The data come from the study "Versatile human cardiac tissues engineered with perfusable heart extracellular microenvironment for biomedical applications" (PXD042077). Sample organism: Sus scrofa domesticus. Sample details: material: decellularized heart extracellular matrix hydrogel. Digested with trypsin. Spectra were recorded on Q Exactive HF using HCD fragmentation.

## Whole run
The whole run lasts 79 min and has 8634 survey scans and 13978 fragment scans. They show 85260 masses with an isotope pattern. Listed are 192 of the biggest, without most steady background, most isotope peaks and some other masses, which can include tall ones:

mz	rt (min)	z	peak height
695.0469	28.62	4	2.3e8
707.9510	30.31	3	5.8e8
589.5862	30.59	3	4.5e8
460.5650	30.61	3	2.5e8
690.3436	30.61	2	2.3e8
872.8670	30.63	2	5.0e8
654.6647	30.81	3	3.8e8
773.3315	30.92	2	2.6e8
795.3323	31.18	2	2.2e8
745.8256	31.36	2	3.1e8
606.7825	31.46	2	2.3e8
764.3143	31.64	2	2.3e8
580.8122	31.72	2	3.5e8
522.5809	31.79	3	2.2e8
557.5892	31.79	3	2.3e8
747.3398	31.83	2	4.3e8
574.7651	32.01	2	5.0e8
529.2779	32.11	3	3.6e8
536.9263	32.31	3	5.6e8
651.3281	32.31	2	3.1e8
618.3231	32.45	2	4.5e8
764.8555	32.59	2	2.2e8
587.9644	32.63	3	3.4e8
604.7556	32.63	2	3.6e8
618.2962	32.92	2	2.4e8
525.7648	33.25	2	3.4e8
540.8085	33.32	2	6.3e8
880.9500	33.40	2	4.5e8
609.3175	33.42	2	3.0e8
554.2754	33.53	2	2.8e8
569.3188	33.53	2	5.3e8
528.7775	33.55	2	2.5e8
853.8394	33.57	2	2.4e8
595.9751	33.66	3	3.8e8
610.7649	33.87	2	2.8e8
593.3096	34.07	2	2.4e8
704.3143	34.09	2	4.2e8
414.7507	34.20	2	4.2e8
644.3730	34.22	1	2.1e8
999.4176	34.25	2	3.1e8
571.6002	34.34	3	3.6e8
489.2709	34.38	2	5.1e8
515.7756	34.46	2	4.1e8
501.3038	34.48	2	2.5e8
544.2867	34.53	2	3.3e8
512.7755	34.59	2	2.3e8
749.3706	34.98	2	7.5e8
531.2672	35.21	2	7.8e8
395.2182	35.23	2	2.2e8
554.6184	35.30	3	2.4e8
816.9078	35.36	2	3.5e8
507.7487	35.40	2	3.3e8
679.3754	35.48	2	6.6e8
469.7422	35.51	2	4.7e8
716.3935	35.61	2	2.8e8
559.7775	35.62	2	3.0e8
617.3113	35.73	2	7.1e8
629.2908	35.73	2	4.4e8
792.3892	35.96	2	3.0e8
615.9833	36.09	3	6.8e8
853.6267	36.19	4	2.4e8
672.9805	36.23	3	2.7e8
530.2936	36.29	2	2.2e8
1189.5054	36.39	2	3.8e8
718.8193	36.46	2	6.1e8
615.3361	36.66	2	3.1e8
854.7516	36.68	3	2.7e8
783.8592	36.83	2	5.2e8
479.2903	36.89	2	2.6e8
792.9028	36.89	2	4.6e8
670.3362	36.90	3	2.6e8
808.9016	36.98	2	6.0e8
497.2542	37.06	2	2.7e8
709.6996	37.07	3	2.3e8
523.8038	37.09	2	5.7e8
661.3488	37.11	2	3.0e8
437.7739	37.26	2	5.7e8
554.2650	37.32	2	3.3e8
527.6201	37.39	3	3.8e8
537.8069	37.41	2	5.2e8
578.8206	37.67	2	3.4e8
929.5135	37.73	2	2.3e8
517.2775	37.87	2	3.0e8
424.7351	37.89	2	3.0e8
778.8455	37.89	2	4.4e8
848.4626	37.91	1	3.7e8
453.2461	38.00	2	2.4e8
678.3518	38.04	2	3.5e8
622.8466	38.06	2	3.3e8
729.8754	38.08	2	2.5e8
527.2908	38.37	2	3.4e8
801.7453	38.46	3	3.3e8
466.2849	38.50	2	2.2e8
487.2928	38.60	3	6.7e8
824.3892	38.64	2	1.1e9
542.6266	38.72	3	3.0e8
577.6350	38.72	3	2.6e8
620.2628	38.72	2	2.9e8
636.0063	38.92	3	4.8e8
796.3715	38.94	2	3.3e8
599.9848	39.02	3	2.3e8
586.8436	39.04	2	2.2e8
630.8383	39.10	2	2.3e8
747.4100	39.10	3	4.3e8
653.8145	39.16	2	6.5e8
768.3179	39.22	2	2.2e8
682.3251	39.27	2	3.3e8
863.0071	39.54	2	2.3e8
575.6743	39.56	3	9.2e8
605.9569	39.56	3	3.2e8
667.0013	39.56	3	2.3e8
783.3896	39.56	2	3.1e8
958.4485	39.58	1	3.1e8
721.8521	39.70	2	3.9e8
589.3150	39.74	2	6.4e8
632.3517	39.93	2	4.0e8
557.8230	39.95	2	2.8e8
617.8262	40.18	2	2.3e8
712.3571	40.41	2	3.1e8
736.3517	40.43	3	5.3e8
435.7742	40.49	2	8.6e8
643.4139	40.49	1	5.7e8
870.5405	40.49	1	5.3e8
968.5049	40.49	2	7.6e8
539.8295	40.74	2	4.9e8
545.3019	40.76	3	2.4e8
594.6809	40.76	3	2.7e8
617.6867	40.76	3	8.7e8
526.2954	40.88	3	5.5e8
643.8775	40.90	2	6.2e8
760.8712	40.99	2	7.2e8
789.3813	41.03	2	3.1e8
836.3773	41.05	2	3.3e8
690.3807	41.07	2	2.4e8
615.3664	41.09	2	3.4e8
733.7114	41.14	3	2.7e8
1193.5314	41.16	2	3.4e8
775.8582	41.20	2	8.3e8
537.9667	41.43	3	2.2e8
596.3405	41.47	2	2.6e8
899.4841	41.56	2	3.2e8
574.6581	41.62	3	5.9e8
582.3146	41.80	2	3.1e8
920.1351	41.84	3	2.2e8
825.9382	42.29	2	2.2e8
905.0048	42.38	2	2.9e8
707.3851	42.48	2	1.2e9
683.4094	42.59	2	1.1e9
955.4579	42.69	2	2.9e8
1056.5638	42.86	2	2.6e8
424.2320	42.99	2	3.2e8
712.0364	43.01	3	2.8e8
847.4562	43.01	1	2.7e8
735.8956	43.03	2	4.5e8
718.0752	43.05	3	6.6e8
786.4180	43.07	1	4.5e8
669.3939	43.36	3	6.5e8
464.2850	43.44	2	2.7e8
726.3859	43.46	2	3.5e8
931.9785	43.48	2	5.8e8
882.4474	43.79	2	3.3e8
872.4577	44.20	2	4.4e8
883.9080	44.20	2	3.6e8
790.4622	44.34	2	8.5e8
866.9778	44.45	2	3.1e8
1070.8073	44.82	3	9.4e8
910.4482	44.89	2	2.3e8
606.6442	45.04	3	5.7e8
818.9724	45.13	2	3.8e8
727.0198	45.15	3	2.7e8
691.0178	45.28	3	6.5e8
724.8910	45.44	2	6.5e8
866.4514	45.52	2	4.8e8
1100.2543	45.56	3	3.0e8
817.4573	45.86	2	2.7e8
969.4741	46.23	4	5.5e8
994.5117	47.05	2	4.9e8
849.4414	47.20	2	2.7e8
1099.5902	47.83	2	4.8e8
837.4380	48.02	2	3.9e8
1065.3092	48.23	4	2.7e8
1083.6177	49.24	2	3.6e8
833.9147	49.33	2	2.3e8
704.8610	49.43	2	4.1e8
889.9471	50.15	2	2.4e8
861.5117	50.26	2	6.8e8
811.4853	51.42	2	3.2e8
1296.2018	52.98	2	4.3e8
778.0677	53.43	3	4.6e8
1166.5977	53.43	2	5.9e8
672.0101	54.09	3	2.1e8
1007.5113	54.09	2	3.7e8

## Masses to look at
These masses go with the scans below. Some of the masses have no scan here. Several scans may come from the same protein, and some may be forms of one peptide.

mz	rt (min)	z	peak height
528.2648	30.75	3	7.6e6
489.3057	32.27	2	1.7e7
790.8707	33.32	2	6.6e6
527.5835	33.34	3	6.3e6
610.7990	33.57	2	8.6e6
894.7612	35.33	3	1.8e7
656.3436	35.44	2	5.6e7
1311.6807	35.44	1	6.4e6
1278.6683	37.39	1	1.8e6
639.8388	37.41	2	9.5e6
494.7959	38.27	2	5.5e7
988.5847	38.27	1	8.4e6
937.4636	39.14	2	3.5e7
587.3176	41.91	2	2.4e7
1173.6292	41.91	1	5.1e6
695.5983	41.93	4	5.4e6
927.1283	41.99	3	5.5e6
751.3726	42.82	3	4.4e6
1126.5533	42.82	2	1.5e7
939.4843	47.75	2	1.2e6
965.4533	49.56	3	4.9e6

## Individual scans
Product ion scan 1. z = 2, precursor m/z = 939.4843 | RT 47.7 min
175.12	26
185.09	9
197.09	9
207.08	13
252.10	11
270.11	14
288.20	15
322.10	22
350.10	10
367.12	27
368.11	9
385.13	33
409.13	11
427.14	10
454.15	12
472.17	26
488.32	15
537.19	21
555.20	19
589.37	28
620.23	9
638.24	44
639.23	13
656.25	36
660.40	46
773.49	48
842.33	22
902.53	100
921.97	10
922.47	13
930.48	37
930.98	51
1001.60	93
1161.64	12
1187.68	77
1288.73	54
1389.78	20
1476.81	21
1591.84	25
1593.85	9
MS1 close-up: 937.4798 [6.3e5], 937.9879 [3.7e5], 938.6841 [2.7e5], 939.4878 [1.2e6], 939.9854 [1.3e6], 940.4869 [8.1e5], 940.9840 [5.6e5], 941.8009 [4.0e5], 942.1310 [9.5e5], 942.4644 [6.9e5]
Peak annotations: 175.12 = y1; 270.11 = b2-NH3; 288.20 = y2; 385.13 = b3-NH3; 472.17 = b4-NH3; 488.32 = y4; 589.37 = y5; 660.40 = y6; 773.49 = y7; 902.53 = y8; 930.48 = p-H2O^2; 930.98 = p-H2O^2 isotope; 1001.60 = y9; 1187.68 = y10; 1288.73 = y11; 1389.78 = y12; 1476.81 = y13; 1591.84 = y14
Putative peptide: [Carbamidomethyl]-QTDSTTWVELATTVIR (prob. 0.35); none of these (prob. 0.65)
Source protein: Titin (A0A8D0P1X1), if the peptide is right

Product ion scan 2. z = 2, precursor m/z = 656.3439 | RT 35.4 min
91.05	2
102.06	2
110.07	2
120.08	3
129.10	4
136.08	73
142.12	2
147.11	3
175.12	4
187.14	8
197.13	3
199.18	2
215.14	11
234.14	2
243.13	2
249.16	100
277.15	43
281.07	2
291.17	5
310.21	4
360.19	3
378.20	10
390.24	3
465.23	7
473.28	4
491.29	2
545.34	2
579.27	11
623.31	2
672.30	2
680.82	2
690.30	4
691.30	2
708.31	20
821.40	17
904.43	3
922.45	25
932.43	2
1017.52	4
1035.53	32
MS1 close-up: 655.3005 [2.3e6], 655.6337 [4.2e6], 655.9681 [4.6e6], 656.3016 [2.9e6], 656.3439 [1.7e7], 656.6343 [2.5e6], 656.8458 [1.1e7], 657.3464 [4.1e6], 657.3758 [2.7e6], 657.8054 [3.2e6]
Peak annotations: 102.06 = immonium E; 129.10 = y1-H2O; 136.08 = immonium Y; 147.11 = y1; 187.14 = internal-LT-CO; 197.13 = internal-LT-H2O; 215.14 = internal-LT; 234.14 = y2; 243.13 = internal-IE; 249.16 = a2; 277.15 = b2; 291.17 = y3; 360.19 = y4-H2O; 378.20 = y4; 390.24 = b3; 465.23 = y5; 473.28 = b4-H2O; 491.29 = b4; 579.27 = y6; 690.30 = y7-H2O; 691.30 = y7-NH3; 708.31 = y7; 821.40 = y8; 904.43 = y9-H2O; 922.45 = y9; 1017.52 = y10-H2O; 1035.53 = y10
Putative peptide: YILTIENSSGSK (prob. 0.99)
Source protein: Titin (A0A8D0P1X1)

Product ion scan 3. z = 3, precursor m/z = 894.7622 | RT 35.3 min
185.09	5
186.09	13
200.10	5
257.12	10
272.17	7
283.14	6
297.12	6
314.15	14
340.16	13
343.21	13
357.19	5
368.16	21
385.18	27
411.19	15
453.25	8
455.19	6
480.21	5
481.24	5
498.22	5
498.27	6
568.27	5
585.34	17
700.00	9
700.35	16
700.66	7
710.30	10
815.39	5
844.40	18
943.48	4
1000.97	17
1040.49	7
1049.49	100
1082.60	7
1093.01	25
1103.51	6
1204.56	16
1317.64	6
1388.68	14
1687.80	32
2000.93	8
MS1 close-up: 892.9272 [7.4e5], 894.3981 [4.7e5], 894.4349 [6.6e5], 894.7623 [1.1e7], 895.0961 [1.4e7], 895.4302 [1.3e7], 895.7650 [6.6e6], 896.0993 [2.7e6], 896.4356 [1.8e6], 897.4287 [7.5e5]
Peak annotations: 185.09 = internal-SP; 186.09 = b2; 200.10 = internal-AAG; 257.12 = b3; 272.17 = y2; 297.12 = b4-NH3; 314.15 = b4; 343.21 = y3; 357.19 = a5; 368.16 = b5-NH3; 385.18 = b5; 411.19 = internal-PPSE; 481.24 = b6-NH3; 498.22 = internal-PSEPS; 498.27 = b6; 568.27 = b7-NH3; 585.34 = y5; 815.39 = y7; 844.40 = y15^2; 943.48 = y8; 1000.97 = y18^2; 1093.01 = y20^2; 1103.51 = y9; 1204.56 = y10; 1317.64 = y11; 1388.68 = y12; 1687.80 = y15; 2000.93 = y18
Putative peptide: NAAGAISPPSEPSDAITC[Carbamidomethyl]KDDIEAPR (prob. 0.99)
Source protein: Titin (A0A8D0P1X1)

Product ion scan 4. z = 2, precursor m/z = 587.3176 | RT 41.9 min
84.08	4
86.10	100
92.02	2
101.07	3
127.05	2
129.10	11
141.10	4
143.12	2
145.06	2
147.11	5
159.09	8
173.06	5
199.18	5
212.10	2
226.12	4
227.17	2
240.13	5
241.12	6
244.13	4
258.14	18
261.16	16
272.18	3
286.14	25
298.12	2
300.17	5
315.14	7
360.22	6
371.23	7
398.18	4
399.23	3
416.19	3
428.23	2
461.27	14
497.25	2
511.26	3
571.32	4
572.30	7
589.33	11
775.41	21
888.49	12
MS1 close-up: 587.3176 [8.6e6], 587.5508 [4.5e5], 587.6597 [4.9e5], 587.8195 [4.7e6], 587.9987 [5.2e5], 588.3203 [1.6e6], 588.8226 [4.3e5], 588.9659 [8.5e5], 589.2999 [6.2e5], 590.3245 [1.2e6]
Peak annotations: 84.08 = immonium K-NH3; 86.10 = immonium L/I; 101.07 = immonium Q; 129.10 = y1-H2O; 145.06 = a2; 147.11 = y1; 159.09 = immonium W; 173.06 = b2; 199.18 = internal-IL-CO; 227.17 = internal-IL; 244.13 = y2-NH3; 258.14 = a3; 261.16 = y2; 272.18 = internal-LW-CO; 286.14 = b3; 300.17 = internal-LW; 315.14 = internal-WQ; 360.22 = y3; 371.23 = a4; 398.18 = internal-WQT-H2O; 399.23 = b4; 416.19 = internal-WQT; 428.23 = internal-LWQ; 461.27 = y4; 571.32 = y5-H2O; 572.30 = y5-NH3; 589.33 = y5; 775.41 = y6; 888.49 = y7
Putative peptide: N[Deamidated]GILWQTVNK (prob. 0.98)
Source protein: Titin (A0A8D0P1X1)

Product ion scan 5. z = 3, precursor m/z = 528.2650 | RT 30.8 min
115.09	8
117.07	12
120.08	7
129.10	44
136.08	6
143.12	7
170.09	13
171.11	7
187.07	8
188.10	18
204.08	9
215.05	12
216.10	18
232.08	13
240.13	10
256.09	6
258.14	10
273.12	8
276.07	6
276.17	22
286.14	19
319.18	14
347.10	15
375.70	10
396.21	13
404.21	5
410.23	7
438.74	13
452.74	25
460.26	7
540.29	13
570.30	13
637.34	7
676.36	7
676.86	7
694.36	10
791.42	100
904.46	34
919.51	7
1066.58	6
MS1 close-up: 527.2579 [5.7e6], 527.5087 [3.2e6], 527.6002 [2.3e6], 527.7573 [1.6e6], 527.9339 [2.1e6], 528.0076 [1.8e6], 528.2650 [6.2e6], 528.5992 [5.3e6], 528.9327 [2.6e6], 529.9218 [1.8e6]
Peak annotations: 120.08 = immonium F; 204.08 = a2; 232.08 = b2; 286.14 = internal-DAV; 319.18 = y6^2; 347.10 = b3; 396.21 = y8^2; 460.26 = y9^2; 540.29 = y5; 637.34 = y6; 676.36 = y13^2; 676.86 = y13^2 isotope; 694.36 = y7; 791.42 = y8; 919.51 = y9; 1066.58 = y10
Putative peptide: AC[Carbamidomethyl]DAVFKPGPPGNPR (prob. 0.99)
Source protein: Titin (A0A8D0P1X1)

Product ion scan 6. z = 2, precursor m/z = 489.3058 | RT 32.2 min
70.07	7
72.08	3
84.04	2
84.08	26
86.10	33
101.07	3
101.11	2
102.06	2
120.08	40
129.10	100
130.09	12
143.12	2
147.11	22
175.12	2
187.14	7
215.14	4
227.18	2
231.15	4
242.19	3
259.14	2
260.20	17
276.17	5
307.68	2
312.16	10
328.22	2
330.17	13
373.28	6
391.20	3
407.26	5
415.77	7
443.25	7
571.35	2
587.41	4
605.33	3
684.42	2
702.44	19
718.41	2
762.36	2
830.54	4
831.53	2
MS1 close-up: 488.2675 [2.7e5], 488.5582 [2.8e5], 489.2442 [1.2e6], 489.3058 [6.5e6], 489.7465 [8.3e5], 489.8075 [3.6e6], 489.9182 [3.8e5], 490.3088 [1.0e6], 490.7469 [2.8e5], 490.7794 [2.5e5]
Peak annotations: 84.08 = immonium K-NH3; 86.10 = immonium L/I; 101.11 = immonium K; 120.08 = immonium F; 129.10 = y1-H2O; 130.09 = y1-NH3; 147.11 = y1; 187.14 = internal-TI-CO; 215.14 = internal-TI; 227.18 = internal-II; 242.19 = y2-H2O; 259.14 = b2-NH3; 260.20 = y2; 276.17 = b2; 312.16 = internal-DTI-H2O; 328.22 = internal-TII; 330.17 = internal-DTI; 373.28 = y3; 391.20 = b3; 407.26 = y7-NH3^2; 415.77 = y7^2; 443.25 = internal-DTII; 587.41 = y5; 605.33 = b5; 684.42 = y6-H2O; 702.44 = y6; 718.41 = b6; 830.54 = y7
Putative peptide: FKDTIILK (prob. 0.99)
Source protein: Titin (A0A8D0P1X1)

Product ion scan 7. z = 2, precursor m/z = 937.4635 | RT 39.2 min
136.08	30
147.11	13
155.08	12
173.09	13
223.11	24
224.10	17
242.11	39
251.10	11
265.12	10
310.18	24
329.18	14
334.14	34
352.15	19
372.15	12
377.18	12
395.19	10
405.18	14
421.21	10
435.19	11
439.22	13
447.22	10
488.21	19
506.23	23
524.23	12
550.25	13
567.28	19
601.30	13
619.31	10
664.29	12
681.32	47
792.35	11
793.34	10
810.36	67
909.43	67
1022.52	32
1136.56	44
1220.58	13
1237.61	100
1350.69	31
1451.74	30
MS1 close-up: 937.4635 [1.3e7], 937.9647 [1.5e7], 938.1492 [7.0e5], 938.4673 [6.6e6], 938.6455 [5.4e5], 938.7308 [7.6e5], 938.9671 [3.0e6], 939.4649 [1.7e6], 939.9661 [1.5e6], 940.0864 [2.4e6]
Peak annotations: 136.08 = immonium Y; 147.11 = y1; 155.08 = b2-H2O; 173.09 = b2; 223.11 = internal-SY-CO; 242.11 = b3-H2O; 251.10 = internal-SY; 265.12 = internal-YT; 310.18 = y2; 329.18 = internal-ITN; 334.14 = internal-TSY-H2O; 352.15 = internal-TSY; 372.15 = internal-ENQ; 405.18 = b4-H2O; 421.21 = y3-H2O; 439.22 = y3; 506.23 = b5-H2O; 524.23 = b5; 550.25 = y4-NH3; 567.28 = y4; 619.31 = y10^2; 664.29 = y5-NH3; 681.32 = y5; 792.35 = y6-H2O; 793.34 = y6-NH3; 810.36 = y6; 909.43 = y7; 1022.52 = y8; 1136.56 = y9; 1220.58 = y10-NH3; 1237.61 = y10; 1350.69 = y11; 1451.74 = y12
Putative peptide: ATSYTITNLVENQEYK (prob. 0.99)
Source protein: Titin (A0A8D0P1X1)

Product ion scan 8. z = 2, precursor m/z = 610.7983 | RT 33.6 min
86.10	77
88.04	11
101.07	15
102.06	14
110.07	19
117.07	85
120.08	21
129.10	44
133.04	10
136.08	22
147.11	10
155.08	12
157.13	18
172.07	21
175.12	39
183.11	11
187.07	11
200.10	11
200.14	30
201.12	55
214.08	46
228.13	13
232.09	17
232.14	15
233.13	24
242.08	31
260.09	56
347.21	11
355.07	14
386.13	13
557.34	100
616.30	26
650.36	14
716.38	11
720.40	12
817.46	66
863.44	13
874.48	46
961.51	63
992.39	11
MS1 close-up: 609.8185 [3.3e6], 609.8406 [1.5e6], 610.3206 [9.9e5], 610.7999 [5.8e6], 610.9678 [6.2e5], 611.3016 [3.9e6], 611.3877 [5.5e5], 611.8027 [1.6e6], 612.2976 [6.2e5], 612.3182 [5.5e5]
Peak annotations: 86.10 = immonium L/I; 88.04 = immonium D; 117.07 = a1; 136.08 = immonium Y; 155.08 = internal-GP; 175.12 = y1; 232.09 = a2; 242.08 = b2-H2O; 260.09 = b2; 347.21 = y3; 386.13 = b4-H2O; 557.34 = y5; 720.40 = y6; 817.46 = y7; 874.48 = y8; 961.51 = y9
Putative peptide: [Carbamidomethyl]-SDSGPYPLTAR (prob. 0.70); none of these (prob. 0.30)
Source protein: Titin (A0A8D0P1X1), if the peptide is right

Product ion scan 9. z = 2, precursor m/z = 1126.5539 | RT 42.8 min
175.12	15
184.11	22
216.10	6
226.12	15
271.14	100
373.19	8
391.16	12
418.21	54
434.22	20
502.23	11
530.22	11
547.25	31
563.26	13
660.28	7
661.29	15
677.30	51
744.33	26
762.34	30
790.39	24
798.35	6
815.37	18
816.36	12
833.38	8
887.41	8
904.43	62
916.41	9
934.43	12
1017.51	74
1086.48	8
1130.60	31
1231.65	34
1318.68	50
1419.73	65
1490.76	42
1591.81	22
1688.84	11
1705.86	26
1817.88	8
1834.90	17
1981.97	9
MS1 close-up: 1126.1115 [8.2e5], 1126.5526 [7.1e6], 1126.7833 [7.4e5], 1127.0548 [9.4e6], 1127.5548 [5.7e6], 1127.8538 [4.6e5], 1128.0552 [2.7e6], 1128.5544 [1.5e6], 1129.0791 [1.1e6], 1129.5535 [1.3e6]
Peak annotations: 175.12 = y1; 216.10 = internal-NT; 271.14 = b2; 391.16 = internal-NFE; 418.21 = b3; 434.22 = y3; 530.22 = b4-NH3; 547.25 = b4; 563.26 = y4; 660.28 = y5-NH3; 661.29 = b5; 677.30 = y5; 744.33 = b6-H2O; 762.34 = b6; 790.39 = y6; 815.37 = b7-H2O; 816.36 = b7-NH3; 833.38 = b7; 887.41 = y7-NH3; 904.43 = y7; 916.41 = b8-H2O; 934.43 = b8; 1017.51 = y8; 1130.60 = y9; 1231.65 = y10; 1318.68 = y11; 1419.73 = y12; 1490.76 = y13; 1591.81 = y14; 1688.84 = y15-NH3; 1705.86 = y15; 1817.88 = y16-NH3; 1834.90 = y16; 1981.97 = y17
Putative peptide: [Carbamidomethyl]-VNFENTATSTILNINEC[Carbamidomethyl]VR (prob. 0.70); none of these (prob. 0.30)
Source protein: Titin (A0A8D0P1X1), if the peptide is right

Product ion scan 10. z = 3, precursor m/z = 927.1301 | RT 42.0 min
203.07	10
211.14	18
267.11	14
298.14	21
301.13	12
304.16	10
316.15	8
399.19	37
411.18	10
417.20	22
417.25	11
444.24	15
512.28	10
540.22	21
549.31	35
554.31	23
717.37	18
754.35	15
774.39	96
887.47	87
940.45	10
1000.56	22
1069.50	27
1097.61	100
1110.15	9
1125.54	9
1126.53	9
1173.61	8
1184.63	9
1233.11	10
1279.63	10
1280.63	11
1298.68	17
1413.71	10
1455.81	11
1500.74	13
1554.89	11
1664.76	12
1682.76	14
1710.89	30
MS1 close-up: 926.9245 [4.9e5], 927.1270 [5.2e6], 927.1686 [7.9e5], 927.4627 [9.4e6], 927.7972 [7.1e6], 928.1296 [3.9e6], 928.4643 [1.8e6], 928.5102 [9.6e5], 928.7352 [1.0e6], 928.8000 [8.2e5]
Peak annotations: 203.07 = b2; 211.14 = internal-PL; 267.11 = internal-HE; 298.14 = b3-H2O; 301.13 = internal-YH; 304.16 = y2; 316.15 = b3; 399.19 = b4-H2O; 411.18 = internal-SWH; 417.20 = b4; 417.25 = y3; 444.24 = y7^2; 512.28 = b5-H2O; 540.22 = internal-SWHE; 549.31 = y9^2; 554.31 = y4; 717.37 = y5; 774.39 = y6; 887.47 = y7; 940.45 = b8; 1000.56 = y8; 1069.50 = b9; 1097.61 = y9; 1125.54 = y20^2; 1184.63 = y10; 1279.63 = b11; 1280.63 = y23-NH3^2; 1298.68 = y12; 1413.71 = y13; 1500.74 = y14; 1664.76 = b16-H2O; 1682.76 = b16; 1710.89 = y16
Putative peptide: DSITISWHEPLSDGGSPILGYHIER (prob. 0.99)
Source protein: Titin (A0A8D0P1X1)

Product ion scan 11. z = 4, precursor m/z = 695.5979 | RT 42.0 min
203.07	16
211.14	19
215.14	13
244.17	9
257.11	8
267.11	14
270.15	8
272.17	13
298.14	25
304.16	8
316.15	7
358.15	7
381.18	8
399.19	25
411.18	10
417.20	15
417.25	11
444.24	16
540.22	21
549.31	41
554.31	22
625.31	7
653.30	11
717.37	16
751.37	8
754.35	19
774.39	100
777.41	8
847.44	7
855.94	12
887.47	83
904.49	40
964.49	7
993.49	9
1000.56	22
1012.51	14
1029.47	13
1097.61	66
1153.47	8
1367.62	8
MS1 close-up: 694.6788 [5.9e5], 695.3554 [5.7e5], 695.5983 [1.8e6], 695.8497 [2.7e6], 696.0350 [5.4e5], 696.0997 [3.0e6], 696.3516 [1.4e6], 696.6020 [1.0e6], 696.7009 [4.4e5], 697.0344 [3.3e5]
Same neutral mass as scan 10, at another charge and at about the same time. Shared peaks include that scan's y4, y5, y6, y7, y7^2, y8, y9 and y9^2.
Peak annotations: 203.07 = b2; 211.14 = internal-PL; 215.14 = internal-IT; 267.11 = internal-HE; 298.14 = b3-H2O; 304.16 = y2; 316.15 = b3; 358.15 = internal-GYH; 399.19 = b4-H2O; 411.18 = internal-SWH; 417.20 = b4; 417.25 = y3; 444.24 = y7^2; 540.22 = internal-SWHE; 549.31 = y9^2; 554.31 = y4; 717.37 = y5; 774.39 = y6; 847.44 = y16-NH3^2; 855.94 = y16^2; 887.47 = y7; 1000.56 = y8; 1097.61 = y9
Putative peptide: DSITISWHEPLSDGGSPILGYHIER (prob. 0.99)
Source protein: Titin (A0A8D0P1X1)

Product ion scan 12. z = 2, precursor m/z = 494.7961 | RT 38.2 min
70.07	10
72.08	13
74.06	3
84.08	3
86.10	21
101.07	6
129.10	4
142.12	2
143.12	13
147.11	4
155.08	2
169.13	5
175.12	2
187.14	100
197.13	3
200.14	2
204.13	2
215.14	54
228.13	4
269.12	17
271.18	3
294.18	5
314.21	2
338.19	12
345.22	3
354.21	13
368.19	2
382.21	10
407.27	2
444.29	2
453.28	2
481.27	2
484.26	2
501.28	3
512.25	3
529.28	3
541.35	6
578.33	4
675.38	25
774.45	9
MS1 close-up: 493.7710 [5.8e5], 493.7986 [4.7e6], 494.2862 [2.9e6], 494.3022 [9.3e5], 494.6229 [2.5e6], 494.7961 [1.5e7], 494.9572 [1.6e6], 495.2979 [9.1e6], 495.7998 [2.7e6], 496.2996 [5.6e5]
Peak annotations: 70.07 = immonium P; 72.08 = immonium V; 74.06 = a1; 84.08 = immonium K-NH3; 86.10 = immonium L/I; 129.10 = y1-H2O; 147.11 = y1; 155.08 = internal-PG; 187.14 = a2; 197.13 = b2-H2O; 200.14 = internal-NI-CO; 215.14 = b2; 228.13 = internal-NI; 269.12 = internal-PGN; 294.18 = y2; 314.21 = b3; 338.19 = y6^2; 368.19 = internal-VPGN; 382.21 = internal-PGNI; 407.27 = y3; 529.28 = internal-PGNIF; 578.33 = y5; 675.38 = y6; 774.45 = y7
Putative peptide: TIVPGNIFK (prob. 0.99)
Source protein: Titin (A0A8D0P1X1)

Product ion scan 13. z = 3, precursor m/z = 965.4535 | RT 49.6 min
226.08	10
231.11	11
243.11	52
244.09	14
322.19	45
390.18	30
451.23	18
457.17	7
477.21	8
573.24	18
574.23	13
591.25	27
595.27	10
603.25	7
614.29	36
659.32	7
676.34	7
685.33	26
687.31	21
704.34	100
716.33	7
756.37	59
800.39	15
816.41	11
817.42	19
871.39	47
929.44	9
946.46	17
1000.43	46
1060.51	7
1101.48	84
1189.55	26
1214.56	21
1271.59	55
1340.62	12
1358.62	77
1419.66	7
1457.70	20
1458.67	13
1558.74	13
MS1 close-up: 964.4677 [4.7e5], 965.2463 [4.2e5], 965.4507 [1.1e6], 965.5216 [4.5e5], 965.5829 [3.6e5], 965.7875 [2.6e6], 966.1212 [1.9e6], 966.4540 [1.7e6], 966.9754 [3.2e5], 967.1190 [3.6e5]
Peak annotations: 226.08 = b2-NH3; 243.11 = b2; 244.09 = internal-EN; 322.19 = y2; 390.18 = b3; 451.23 = y3; 477.21 = b4; 573.24 = b5-H2O; 574.23 = b5-NH3; 591.25 = b5; 614.29 = y4; 676.34 = a6; 685.33 = y5; 687.31 = b6-NH3; 704.34 = b6; 756.37 = y6; 800.39 = b7-NH3; 817.42 = b7; 871.39 = y7; 929.44 = b8-NH3; 946.46 = b8; 1000.43 = y8; 1060.51 = b9; 1101.48 = y9; 1189.55 = b10; 1214.56 = y10; 1271.59 = y11; 1340.62 = y12-H2O; 1358.62 = y12; 1419.66 = b12-H2O; 1457.70 = y13; 1558.74 = y14
Putative peptide: [Carbamidomethyl]-ANFSNILENEFTVSGLTEDAAYEFR (prob. 0.50); none of these (prob. 0.50)
Source protein: Titin (A0A8D0P1X1), if the peptide is right

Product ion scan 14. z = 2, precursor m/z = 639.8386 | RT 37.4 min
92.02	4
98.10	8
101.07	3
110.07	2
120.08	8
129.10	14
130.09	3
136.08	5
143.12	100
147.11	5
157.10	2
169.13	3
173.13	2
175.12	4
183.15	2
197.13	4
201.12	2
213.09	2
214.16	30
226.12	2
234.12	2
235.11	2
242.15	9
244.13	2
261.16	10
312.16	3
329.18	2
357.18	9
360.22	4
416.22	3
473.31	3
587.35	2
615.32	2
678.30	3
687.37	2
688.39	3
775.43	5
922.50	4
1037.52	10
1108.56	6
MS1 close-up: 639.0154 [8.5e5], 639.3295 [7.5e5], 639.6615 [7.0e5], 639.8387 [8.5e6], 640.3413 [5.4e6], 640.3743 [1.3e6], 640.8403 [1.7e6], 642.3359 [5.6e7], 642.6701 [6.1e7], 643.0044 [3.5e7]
Peak annotations: 120.08 = immonium F; 129.10 = y1-H2O; 130.09 = y1-NH3; 143.12 = a1; 147.11 = y1; 214.16 = a2; 235.11 = internal-FS; 242.15 = b2; 244.13 = y2-NH3; 261.16 = y2; 329.18 = a3; 357.18 = b3; 360.22 = y3; 416.22 = internal-STNL; 473.31 = y4; 587.35 = y5; 688.39 = y6; 775.43 = y7; 922.50 = y8; 1037.52 = y9; 1108.56 = y10
Putative peptide: [Carbamidomethyl]-IADFSTNLVNK (prob. 0.85); none of these (prob. 0.15)
Source protein: Titin (A0A8D0P1X1)

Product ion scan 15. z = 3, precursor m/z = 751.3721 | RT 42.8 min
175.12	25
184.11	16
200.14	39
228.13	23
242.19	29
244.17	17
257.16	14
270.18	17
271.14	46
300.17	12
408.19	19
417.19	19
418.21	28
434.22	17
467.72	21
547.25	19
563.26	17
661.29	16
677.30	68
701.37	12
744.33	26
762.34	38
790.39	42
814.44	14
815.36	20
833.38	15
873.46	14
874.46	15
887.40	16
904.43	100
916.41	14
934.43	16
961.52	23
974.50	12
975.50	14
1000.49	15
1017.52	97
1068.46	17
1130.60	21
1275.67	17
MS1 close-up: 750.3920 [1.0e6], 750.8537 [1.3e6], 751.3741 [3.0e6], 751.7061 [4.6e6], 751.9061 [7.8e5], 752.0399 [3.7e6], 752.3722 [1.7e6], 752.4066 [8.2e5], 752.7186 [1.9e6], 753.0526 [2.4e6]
Peak annotations: 175.12 = y1; 200.14 = internal-LN-CO; 228.13 = internal-LN; 257.16 = y2-NH3; 271.14 = b2; 417.19 = y3-NH3; 418.21 = b3; 434.22 = y3; 547.25 = b4; 563.26 = y4; 661.29 = b5; 677.30 = y5; 744.33 = b6-H2O; 762.34 = b6; 790.39 = y6; 833.38 = b7; 887.40 = y7-NH3; 904.43 = y7; 934.43 = b8; 1000.49 = y8-NH3; 1017.52 = y8; 1130.60 = y9
Putative peptide: [Carbamidomethyl]-VNFENTATSTILNINEC[Carbamidomethyl]VR (prob. 0.75); none of these (prob. 0.25)
Source protein: Titin (A0A8D0P1X1), if the peptide is right

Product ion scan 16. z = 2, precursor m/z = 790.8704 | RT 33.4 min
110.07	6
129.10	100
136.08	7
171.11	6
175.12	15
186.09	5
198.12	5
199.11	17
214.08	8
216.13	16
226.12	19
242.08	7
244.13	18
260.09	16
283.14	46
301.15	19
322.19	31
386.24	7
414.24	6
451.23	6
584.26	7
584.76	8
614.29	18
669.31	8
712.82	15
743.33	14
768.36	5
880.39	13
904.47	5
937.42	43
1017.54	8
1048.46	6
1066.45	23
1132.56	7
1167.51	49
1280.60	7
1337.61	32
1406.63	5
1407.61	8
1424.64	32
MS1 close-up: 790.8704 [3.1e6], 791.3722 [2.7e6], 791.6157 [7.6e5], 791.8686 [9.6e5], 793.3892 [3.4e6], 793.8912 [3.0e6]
Peak annotations: 110.07 = immonium H; 129.10 = a1; 136.08 = immonium Y; 171.11 = internal-GL; 175.12 = y1; 216.13 = a2; 226.12 = b2-H2O; 244.13 = b2; 283.14 = b3-H2O; 301.15 = b3; 322.19 = y2; 386.24 = a4; 414.24 = b4; 451.23 = y3; 584.26 = y9^2; 584.76 = y9^2 isotope; 614.29 = y4; 669.31 = y11^2; 712.82 = y12^2; 743.33 = y5; 880.39 = y6; 937.42 = y7; 1066.45 = y8; 1167.51 = y9; 1280.60 = y10; 1337.61 = y11; 1406.63 = b12; 1407.61 = y12-NH3; 1424.64 = y12
Putative peptide: [Carbamidomethyl]-VSGLTEGHEYEFR (prob. 0.85); none of these (prob. 0.15)
Source protein: Titin (A0A8D0P1X1)

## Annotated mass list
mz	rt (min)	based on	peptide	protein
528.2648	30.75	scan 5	AC[Carbamidomethyl]DAVFKPGPPGNPR	Titin (A0A8D0P1X1)
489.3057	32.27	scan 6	FKDTIILK	Titin (A0A8D0P1X1)
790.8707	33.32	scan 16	[Carbamidomethyl]-VSGLTEGHEYEFR	Titin (A0A8D0P1X1)
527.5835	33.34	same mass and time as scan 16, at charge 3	[Carbamidomethyl]-VSGLTEGHEYEFR	Titin (A0A8D0P1X1)
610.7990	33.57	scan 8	[Carbamidomethyl]-SDSGPYPLTAR (uncertain)	Titin (A0A8D0P1X1), if the peptide is right
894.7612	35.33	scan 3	NAAGAISPPSEPSDAITC[Carbamidomethyl]KDDIEAPR	Titin (A0A8D0P1X1)
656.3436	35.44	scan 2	YILTIENSSGSK	Titin (A0A8D0P1X1)
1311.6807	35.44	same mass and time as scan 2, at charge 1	YILTIENSSGSK	Titin (A0A8D0P1X1)
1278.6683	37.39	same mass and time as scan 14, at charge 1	[Carbamidomethyl]-IADFSTNLVNK	Titin (A0A8D0P1X1)
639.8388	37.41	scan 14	[Carbamidomethyl]-IADFSTNLVNK	Titin (A0A8D0P1X1)
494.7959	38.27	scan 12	TIVPGNIFK	Titin (A0A8D0P1X1)
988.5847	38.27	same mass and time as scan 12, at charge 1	TIVPGNIFK	Titin (A0A8D0P1X1)
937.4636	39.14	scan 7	ATSYTITNLVENQEYK	Titin (A0A8D0P1X1)
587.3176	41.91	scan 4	N[Deamidated]GILWQTVNK	Titin (A0A8D0P1X1)
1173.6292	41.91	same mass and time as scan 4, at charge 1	N[Deamidated]GILWQTVNK	Titin (A0A8D0P1X1)
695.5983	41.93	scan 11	DSITISWHEPLSDGGSPILGYHIER	Titin (A0A8D0P1X1)
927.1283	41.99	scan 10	DSITISWHEPLSDGGSPILGYHIER	Titin (A0A8D0P1X1)
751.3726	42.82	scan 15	[Carbamidomethyl]-VNFENTATSTILNINEC[Carbamidomethyl]VR (uncertain)	Titin (A0A8D0P1X1), if the peptide is right
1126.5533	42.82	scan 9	[Carbamidomethyl]-VNFENTATSTILNINEC[Carbamidomethyl]VR (uncertain)	Titin (A0A8D0P1X1), if the peptide is right
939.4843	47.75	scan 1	[Carbamidomethyl]-QTDSTTWVELATTVIR (only a guess)	Titin (A0A8D0P1X1), if the peptide is right
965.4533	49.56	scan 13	[Carbamidomethyl]-ANFSNILENEFTVSGLTEDAAYEFR (uncertain)	Titin (A0A8D0P1X1), if the peptide is right

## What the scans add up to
- Scans 2, 3, 4, 5, 6, 7, 10, 11, 12, 14 and 16: 10 peptides of Titin (A0A8D0P1X1). These scans cover residues 14881-14905, 14909-14927, 15043-15068, 15075-15082, 15120-15130, 15324-15336, 15357-15371, 15421-15436 and 15537-15548 of its 27034 residues. Scans 1, 8, 9, 13 and 15 may belong here too.